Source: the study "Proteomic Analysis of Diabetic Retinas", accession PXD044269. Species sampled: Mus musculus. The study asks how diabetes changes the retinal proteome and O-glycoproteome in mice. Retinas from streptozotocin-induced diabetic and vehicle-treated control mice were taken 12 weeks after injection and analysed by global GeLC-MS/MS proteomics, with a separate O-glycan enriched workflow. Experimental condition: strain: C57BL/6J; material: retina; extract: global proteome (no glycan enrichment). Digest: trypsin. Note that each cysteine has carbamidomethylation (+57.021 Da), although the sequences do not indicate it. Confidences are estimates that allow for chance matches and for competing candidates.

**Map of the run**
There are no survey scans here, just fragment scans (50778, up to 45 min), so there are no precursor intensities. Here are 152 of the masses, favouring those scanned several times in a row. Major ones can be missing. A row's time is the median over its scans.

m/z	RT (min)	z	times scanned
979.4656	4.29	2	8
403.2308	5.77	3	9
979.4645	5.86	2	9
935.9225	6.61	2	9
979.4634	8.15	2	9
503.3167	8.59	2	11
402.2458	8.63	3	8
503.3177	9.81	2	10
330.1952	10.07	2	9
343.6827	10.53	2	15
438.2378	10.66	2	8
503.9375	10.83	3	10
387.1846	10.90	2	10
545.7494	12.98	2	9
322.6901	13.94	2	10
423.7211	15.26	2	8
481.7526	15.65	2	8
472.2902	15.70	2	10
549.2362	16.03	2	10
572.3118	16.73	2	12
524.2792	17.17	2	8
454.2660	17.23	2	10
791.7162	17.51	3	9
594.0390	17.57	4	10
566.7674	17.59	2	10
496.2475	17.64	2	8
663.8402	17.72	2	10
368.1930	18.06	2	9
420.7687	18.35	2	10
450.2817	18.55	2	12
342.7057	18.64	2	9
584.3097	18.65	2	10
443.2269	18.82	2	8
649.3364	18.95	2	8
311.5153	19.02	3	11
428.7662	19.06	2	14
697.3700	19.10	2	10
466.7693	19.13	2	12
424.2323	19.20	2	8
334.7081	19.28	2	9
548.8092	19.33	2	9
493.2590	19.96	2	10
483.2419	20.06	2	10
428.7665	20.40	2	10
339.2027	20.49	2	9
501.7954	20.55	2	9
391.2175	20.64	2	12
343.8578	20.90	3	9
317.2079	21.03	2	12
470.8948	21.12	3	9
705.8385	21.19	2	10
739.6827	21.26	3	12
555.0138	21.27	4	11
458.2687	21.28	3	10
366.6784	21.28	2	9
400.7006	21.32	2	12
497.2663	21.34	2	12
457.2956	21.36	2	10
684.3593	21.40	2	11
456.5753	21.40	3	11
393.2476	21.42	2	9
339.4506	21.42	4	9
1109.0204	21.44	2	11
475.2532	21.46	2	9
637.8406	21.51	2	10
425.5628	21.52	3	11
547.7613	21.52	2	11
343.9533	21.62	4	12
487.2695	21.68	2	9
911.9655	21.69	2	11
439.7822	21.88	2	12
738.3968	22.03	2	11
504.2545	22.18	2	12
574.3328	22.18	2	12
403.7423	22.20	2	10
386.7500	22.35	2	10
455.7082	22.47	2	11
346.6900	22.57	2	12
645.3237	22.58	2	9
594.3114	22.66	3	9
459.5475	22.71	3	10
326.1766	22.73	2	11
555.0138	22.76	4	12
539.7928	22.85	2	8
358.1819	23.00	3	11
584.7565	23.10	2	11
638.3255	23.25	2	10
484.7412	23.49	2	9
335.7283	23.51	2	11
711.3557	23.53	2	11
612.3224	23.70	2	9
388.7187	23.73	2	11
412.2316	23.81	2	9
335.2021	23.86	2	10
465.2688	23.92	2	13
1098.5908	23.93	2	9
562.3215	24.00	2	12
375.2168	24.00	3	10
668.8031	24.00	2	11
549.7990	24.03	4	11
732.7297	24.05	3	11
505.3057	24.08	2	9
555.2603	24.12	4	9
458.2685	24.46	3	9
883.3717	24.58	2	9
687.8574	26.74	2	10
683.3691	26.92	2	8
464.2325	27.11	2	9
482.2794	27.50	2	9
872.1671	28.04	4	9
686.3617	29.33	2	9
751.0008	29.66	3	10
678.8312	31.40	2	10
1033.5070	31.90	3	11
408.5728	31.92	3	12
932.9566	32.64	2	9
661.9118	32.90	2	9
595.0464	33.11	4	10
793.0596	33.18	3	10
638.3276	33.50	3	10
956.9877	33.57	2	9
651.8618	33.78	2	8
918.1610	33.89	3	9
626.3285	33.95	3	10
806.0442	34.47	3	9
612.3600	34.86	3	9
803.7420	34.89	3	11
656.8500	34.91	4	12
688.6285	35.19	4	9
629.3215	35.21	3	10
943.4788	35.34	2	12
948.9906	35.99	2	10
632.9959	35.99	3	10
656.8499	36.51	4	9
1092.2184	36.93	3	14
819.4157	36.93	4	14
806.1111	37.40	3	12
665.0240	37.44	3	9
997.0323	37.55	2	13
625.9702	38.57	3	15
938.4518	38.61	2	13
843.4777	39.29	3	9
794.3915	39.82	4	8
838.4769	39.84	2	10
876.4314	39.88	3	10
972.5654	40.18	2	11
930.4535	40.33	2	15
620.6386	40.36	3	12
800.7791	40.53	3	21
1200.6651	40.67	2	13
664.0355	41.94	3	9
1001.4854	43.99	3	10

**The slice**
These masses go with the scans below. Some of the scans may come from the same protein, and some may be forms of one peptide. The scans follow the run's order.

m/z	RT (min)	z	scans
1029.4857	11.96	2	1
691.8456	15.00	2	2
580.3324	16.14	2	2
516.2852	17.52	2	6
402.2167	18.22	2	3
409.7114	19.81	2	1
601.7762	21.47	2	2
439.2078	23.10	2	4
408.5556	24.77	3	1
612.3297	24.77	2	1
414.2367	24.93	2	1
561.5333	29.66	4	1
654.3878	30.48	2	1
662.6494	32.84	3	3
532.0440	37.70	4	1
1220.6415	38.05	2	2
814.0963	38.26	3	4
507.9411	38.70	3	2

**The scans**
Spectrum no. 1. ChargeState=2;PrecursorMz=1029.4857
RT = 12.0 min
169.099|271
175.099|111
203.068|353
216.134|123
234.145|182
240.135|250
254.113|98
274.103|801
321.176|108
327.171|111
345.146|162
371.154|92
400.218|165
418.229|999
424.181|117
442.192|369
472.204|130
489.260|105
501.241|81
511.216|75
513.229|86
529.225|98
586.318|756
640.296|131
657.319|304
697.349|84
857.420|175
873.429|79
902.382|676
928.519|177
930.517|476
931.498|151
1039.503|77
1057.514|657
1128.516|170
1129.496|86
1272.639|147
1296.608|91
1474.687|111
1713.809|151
Identified fragments: 169.10 internal AP, 203.07 b2, 216.13 y2-H2O, 234.15 y2, 240.14 internal AAP, 274.10 b3, 321.18 y3, 400.22 y4-H2O, 418.23 y4, 424.18 b5-H2O, 442.19 b5, 472.20 internal PSSAE, 513.23 b6, 529.23 internal PAASDS, 586.32 y6, 697.35 y7-H2O, 857.42 y18++, 873.43 y9, 1039.50 y11-H2O, 1057.51 y11, 1272.64 y13, 1474.69 y15
Top hit: SDAAPAASDSKPSSAEPAPSSK
P(correct): 0.99
From: Brain acid soluble protein 1 (Basp1, Q91XV3)

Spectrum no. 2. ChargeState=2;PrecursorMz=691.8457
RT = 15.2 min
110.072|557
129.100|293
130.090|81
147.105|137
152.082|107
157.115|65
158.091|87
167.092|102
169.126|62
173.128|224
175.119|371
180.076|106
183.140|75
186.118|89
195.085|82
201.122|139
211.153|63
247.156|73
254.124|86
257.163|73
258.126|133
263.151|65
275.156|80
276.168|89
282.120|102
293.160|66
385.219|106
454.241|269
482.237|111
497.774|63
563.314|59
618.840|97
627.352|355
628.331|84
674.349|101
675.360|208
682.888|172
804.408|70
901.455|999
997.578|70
Identified fragments: 110.07 immonium H, 158.09 y1-NH3, 173.13 a2, 175.12 y1, 201.12 b2, 257.16 y2-NH3, 282.12 internal SGH, 454.24 a5, 482.24 b5, 675.36 y6, 804.41 y7, 901.46 y8
Top hit: SLSGHPEAAQMVR
P(correct): 0.90
From: Cytoskeleton-associated protein 5 (Ckap5, A2AGT5)

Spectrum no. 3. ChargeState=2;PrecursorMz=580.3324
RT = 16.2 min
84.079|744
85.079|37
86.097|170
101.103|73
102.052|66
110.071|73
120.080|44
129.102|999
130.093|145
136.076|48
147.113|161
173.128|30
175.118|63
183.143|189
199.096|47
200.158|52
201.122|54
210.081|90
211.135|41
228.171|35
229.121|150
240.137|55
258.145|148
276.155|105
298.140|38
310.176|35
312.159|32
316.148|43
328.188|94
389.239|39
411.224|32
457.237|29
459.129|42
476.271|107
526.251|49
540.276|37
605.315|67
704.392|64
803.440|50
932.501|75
Identified fragments: 86.10 immonium L/I, 129.10 y1-H2O, 147.11 y1, 228.17 b2, 258.15 y2-H2O, 276.16 y2, 298.14 internal VES-H2O, 310.18 internal VEV-H2O, 316.15 internal VES, 328.19 internal VEV, 389.24 y3, 476.27 y4, 605.32 y5, 932.50 y8
Top hit: KVEVVESIEK
P(correct): 0.99
From: Filensin (Bfsp1, A2AMT1)

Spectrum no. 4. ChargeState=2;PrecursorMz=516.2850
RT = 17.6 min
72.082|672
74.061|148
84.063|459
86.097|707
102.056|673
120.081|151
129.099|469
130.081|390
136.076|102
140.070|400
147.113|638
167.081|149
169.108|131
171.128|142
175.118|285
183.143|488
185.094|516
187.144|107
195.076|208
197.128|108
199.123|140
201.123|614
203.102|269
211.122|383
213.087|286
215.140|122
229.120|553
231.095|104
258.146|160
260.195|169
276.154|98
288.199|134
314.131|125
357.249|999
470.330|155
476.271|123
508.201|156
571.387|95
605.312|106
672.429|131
Relative to scan 3, the neutral mass is about 128.09 Da lighter. Recurring here: scan 3's y1, y2, y4 and y5.
Identified fragments: 72.08 immonium V, 86.10 immonium L/I, 102.06 immonium E, 147.11 y1, 201.12 a2, 229.12 b2, 258.15 y2-H2O, 276.15 y2, 476.27 y4, 605.31 y5
Top hit: VEVVESIEK
P(correct): 0.90
Not ruled out: ETETTLPIK (prob. 0.05)
Another sequence also explains some of the peaks.
From: Filensin (Bfsp1, A2AMT1)

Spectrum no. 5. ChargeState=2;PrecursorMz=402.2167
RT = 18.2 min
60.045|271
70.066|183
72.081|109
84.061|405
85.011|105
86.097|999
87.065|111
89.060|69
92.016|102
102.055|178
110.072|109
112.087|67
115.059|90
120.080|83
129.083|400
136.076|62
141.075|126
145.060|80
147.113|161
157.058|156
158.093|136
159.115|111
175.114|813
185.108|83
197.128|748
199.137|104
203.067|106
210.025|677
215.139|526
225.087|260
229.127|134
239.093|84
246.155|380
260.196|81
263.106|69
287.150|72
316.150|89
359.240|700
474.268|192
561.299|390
Identified fragments: 60.05 immonium S, 86.10 immonium L/I, 102.06 a1, 112.09 immonium R-NH3, 158.09 y1-NH3, 215.14 a2, 229.13 y2-NH3, 246.16 y2, 316.15 internal LSD, 359.24 y3, 474.27 y4, 561.30 y5
Top hit: ELSDIAR
P(correct): 0.85

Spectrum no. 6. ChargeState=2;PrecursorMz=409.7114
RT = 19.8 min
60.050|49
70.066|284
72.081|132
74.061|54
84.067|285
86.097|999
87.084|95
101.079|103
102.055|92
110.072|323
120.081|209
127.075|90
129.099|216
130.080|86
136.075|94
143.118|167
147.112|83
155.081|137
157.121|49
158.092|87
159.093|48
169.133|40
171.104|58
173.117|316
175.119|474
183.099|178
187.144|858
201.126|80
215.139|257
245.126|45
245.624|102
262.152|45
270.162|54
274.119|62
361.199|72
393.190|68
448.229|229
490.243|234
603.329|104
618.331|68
Identified fragments: 86.10 immonium L/I, 102.06 a1, 158.09 y1-NH3, 159.09 immonium W, 175.12 y1, 361.20 y2, 448.23 y3, 618.33 y5
Top hit: EAGLSWR
P(correct): 0.70
From: Eukaryotic translation initiation factor 4 gamma 1 (Eif4g1, Q6NZJ6), if the peptide is right

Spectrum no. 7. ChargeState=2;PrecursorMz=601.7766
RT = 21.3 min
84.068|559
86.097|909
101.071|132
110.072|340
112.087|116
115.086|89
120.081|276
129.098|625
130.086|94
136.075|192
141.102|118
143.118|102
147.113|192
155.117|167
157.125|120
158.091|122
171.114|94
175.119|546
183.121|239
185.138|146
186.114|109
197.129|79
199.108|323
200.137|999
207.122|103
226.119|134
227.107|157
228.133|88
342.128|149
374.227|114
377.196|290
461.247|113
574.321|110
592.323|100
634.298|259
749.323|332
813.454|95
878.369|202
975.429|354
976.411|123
Identified fragments: 86.10 immonium L/I, 112.09 immonium R-NH3, 158.09 y1-NH3, 175.12 y1, 200.14 a2, 228.13 b2, 342.13 internal PED, 377.20 y3, 634.30 y6, 749.32 y7, 878.37 y8, 975.43 y9
Top hit: NIPEDAADMAR
P(correct): 0.99
From: Bifunctional purine biosynthesis protein ATIC (Atic, Q9CWJ9)

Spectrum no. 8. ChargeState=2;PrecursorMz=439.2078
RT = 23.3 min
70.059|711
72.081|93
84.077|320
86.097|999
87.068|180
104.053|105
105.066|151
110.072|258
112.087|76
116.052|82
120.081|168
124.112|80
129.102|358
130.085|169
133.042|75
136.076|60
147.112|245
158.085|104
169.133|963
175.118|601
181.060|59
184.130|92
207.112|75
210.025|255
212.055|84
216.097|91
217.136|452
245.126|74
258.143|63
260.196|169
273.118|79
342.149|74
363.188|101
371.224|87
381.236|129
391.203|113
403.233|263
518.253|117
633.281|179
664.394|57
Identified fragments: 86.10 immonium L/I, 104.05 immonium M, 112.09 immonium R-NH3, 175.12 y1, 217.14 a2, 273.12 y2-NH3, 342.15 b3-H2O, 403.23 y3, 518.25 y4, 633.28 y5
Top hit: LMDDLDR
P(correct): 0.60
Not ruled out: MIDDEVR (prob. 0.35)
Another sequence also explains some of the peaks.
From: Protein S100-A6 (S100a6, P14069), if the peptide is right

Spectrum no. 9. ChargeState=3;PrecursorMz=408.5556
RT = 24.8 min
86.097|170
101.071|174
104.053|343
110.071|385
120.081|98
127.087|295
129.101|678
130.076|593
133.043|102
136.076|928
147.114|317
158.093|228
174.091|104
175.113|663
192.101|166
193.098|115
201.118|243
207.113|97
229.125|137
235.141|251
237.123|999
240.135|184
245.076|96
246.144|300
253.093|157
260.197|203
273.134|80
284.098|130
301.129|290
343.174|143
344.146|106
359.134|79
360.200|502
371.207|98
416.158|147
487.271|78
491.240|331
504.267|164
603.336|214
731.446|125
Identified fragments: 86.10 immonium L/I, 129.10 y1-H2O, 136.08 immonium Y, 147.11 y1, 237.12 a2, 260.20 y2, 344.15 internal VDE, 504.27 y4, 603.34 y5
Top hit: TYVEKVDELK
P(correct): 0.90
From: Acyl-CoA-binding protein (Dbi, P31786)

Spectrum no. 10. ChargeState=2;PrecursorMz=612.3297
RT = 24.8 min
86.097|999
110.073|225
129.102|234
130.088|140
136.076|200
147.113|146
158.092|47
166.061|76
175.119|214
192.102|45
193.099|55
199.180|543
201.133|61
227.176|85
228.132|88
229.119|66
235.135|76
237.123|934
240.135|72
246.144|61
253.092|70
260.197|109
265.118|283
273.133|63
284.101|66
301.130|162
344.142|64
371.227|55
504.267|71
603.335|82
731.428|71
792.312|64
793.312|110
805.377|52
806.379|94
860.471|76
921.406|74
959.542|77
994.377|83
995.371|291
Same neutral mass as scan 9, in a different charge state and at about the same time. Recurring here: that scan's y1, y2, y4 and y5.
Identified fragments: 86.10 immonium L/I, 129.10 y1-H2O, 130.09 y1-NH3, 136.08 immonium Y, 147.11 y1, 229.12 internal VE, 237.12 a2, 260.20 y2, 265.12 b2, 344.14 internal VDE, 371.23 y3-H2O, 504.27 y4, 603.34 y5, 731.43 y6, 860.47 y7, 959.54 y8
Top hit: TYVEKVDELK
P(correct): 0.99
From: Acyl-CoA-binding protein (Dbi, P31786)

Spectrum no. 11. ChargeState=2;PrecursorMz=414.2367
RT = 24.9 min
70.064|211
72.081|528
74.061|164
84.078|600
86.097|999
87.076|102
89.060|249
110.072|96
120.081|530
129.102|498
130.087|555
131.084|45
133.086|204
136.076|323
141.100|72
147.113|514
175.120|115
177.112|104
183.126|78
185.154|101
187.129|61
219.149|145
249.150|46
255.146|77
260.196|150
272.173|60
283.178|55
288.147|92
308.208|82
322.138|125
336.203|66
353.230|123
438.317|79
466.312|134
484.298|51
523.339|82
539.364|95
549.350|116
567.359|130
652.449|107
Identified fragments: none made
Top hit: no confident match

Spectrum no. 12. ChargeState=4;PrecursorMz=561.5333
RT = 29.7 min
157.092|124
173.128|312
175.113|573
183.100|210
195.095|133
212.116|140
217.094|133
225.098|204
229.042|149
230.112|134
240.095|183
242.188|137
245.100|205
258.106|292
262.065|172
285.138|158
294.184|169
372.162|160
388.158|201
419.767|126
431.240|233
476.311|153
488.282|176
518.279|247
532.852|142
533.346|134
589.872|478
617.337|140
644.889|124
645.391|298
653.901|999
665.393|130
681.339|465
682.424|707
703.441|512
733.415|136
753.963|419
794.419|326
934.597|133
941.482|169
Identified fragments: 242.19 b2, 294.18 y2, 431.24 y3, 518.28 y4, 681.34 y5, 794.42 y6, 941.48 y7
Top hit: LKTQPTDEEM[Oxidation]LFIYSHFK
P(correct): 0.90
From: Acyl-CoA-binding protein (Dbi, P31786)

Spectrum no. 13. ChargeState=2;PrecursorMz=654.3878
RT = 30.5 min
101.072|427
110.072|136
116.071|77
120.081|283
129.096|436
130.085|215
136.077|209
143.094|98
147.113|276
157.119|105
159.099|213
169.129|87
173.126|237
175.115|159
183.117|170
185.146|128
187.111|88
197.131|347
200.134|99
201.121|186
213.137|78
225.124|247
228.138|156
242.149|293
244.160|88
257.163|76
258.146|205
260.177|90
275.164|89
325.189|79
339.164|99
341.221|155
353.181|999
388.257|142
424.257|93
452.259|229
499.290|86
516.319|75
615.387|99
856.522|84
Identified fragments: 101.07 immonium Q, 130.09 y1-NH3, 147.11 y1, 197.13 a2, 225.12 b2, 242.15 internal IQ, 257.16 y2-H2O, 258.15 y2-NH3, 325.19 a3, 341.22 internal IQV, 353.18 b3, 388.26 y3, 424.26 a4, 452.26 b4, 499.29 y4-NH3, 516.32 y4, 615.39 y5, 856.52 y7
Top hit: [Gln->pyro-Glu]-QIQVLQVQLQK
P(correct): 0.99
From: Sarcolemmal membrane-associated protein (Slmap, Q3URD3)

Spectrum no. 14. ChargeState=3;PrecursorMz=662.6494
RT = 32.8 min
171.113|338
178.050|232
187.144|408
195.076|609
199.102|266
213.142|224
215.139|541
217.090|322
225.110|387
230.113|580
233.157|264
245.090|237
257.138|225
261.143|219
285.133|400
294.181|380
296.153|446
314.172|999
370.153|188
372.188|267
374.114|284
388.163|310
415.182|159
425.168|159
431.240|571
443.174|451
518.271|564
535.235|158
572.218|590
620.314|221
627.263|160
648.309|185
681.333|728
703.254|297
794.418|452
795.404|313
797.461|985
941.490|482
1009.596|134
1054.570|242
Compared with scan 12, the neutral mass is about 257.18 Da lighter. Shared peaks include scan 12's y2, y3, y4, y5, y6 and y7.
Identified fragments: 230.11 b2, 294.18 y2, 370.15 internal YSH-H2O, 388.16 internal YSH, 431.24 y3, 443.17 internal PTDE, 518.27 y4, 572.22 internal PTDEE, 681.33 y5, 703.25 internal PTDEEM, 794.42 y6, 941.49 y7, 1054.57 y8
Top hit: TQPTDEEMLFIYSHFK
P(correct): 0.99
From: Acyl-CoA-binding protein (Dbi, P31786)

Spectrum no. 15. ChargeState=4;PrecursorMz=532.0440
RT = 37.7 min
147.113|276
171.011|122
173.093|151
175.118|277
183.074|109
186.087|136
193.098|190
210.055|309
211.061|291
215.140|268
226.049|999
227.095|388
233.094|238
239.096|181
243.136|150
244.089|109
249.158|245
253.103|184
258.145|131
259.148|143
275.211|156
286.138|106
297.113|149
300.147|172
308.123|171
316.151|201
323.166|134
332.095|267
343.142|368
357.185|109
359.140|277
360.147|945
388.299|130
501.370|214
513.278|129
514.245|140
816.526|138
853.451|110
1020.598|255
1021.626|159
Identified fragments: 147.11 y1, 275.21 y2, 308.12 b3, 388.30 y3, 501.37 y4, 816.53 y7, 1020.60 y9
Top hit: SGYIEANELKGFLSDLLKK
P(correct): 0.90
From: Calretinin (Calb2, Q08331)

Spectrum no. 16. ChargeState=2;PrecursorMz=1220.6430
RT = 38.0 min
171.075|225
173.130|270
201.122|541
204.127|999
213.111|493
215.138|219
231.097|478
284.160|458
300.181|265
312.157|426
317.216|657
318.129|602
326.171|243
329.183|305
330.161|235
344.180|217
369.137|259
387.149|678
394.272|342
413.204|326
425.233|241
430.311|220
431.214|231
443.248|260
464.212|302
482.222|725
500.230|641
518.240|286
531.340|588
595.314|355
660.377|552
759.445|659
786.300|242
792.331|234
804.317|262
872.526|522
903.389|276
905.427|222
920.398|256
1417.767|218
Identified fragments: 173.13 a2, 201.12 b2, 284.16 b3-H2O, 317.22 y3, 318.13 internal STE, 326.17 internal ETL-H2O, 330.16 internal ESI, 344.18 internal ETL, 413.20 b4-H2O, 431.21 b4, 443.25 internal IVET, 500.23 b5-H2O, 518.24 b5, 531.34 y5, 660.38 y6, 759.45 y7, 872.53 y8, 1417.77 y13
Top hit: ISTESIQTYEETSVIVETLIGK
P(correct): 0.90
From: Filensin (Bfsp1, A2AMT1)

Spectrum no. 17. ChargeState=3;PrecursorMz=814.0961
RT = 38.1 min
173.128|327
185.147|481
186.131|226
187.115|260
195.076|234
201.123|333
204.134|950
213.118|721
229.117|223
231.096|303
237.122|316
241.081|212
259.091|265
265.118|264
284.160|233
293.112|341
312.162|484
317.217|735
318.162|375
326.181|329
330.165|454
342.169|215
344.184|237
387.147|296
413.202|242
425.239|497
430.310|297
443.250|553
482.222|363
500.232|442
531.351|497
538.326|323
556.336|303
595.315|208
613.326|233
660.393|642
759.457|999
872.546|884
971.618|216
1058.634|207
Same neutral mass as scan 16, at another charge and at about the same time. The peaks in common include that scan's b2, y3, y5, y6, y7 and y8.
Identified fragments: 173.13 a2, 201.12 b2, 204.13 y2, 229.12 internal VE, 231.10 internal TE, 237.12 internal TY-CO, 241.08 internal EE-H2O, 259.09 internal EE, 265.12 internal TY, 284.16 b3-H2O, 293.11 internal YE, 317.22 y3, 330.17 internal ESI, 344.18 internal ETL, 413.20 b4-H2O, 430.31 y4, 443.25 internal IVET, 500.23 b5-H2O, 531.35 y5, 613.33 b6-H2O, 660.39 y6, 759.46 y7, 872.55 y8, 971.62 y9, 1058.63 y10
Top hit: ISTESIQTYEETSVIVETLIGK
P(correct): 0.90
From: Filensin (Bfsp1, A2AMT1)

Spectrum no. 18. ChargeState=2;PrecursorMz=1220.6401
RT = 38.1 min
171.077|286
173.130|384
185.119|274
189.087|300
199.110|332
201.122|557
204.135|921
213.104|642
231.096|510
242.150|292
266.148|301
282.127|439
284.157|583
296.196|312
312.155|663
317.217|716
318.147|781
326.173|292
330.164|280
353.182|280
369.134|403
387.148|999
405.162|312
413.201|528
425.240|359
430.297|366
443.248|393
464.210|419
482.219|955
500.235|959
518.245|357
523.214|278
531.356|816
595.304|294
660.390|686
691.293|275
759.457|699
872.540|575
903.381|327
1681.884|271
The same neutral mass as scan 17, at another charge and at about the same time. The peaks in common include scan 17's b2, y2, y3, y6, y7 and y8.
Identified fragments: 171.08 internal ST-H2O, 173.13 a2, 189.09 internal ST, 201.12 b2, 204.14 y2, 231.10 internal TE, 242.15 internal IQ, 284.16 b3-H2O, 312.16 internal ESI-H2O, 317.22 y3, 330.16 internal ESI, 405.16 internal STES, 413.20 b4-H2O, 430.30 y4, 443.25 internal IVET, 500.24 b5-H2O, 518.25 b5, 660.39 y6, 759.46 y7, 872.54 y8, 1681.88 y15
Top hit: ISTESIQTYEETSVIVETLIGK
P(correct): 0.90
From: Filensin (Bfsp1, A2AMT1)

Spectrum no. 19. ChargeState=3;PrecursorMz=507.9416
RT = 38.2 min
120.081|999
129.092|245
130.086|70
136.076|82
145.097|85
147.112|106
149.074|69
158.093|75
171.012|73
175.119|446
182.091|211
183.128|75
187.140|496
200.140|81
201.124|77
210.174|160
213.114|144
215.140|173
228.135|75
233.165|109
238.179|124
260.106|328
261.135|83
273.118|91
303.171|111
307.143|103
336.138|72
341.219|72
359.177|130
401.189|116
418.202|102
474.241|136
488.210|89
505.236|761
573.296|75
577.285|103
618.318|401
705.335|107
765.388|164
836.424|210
Identified fragments: 120.08 immonium F, 158.09 y1-NH3, 175.12 y1, 187.14 a2, 200.14 internal QV-CO, 201.12 internal LS, 215.14 b2, 228.14 internal QV, 260.11 internal MQ, 273.12 y2-NH3, 341.22 internal QVL, 359.18 internal MQV, 418.20 y3, 474.24 b4, 488.21 y4-NH3, 505.24 y4, 573.30 b5, 618.32 y5, 765.39 y6, 836.42 y7
Top hit: TLMQVLAFLSQDR
P(correct): 0.99
From: NIF3-like protein 1 (Nif3l1, Q9EQ80)

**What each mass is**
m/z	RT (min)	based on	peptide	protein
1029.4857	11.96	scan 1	SDAAPAASDSKPSSAEPAPSSK	Basp1
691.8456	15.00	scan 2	SLSGHPEAAQMVR	Ckap5
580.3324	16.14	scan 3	KVEVVESIEK	Bfsp1
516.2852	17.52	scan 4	VEVVESIEK	Bfsp1
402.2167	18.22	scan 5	ELSDIAR	-
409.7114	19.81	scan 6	EAGLSWR (uncertain)	Eif4g1, if the peptide is right
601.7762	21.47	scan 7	NIPEDAADMAR	Atic
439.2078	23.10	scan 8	LMDDLDR (uncertain)	S100a6, if the peptide is right
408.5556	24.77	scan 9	TYVEKVDELK	Dbi
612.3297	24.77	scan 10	TYVEKVDELK	Dbi
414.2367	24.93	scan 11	unknown	-
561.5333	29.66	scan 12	LKTQPTDEEM[Oxidation]LFIYSHFK	Dbi
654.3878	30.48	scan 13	[Gln->pyro-Glu]-QIQVLQVQLQK	Slmap
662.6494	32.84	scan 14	TQPTDEEMLFIYSHFK	Dbi
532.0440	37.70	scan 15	SGYIEANELKGFLSDLLKK	Calb2
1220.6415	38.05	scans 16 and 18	ISTESIQTYEETSVIVETLIGK	Bfsp1
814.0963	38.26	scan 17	ISTESIQTYEETSVIVETLIGK	Bfsp1
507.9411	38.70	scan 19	TLMQVLAFLSQDR	Nif3l1

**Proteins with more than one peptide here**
- Scans 3, 4, 16, 17 and 18: 3 peptides of Filensin (Bfsp1, A2AMT1). These scans cover residues 621-652 of its 669 residues.
- Scans 9, 10, 12 and 14: 3 peptides of Acyl-CoA-binding protein (Dbi, P31786). These scans cover residues 16-33 and 73-82 of its 87 residues.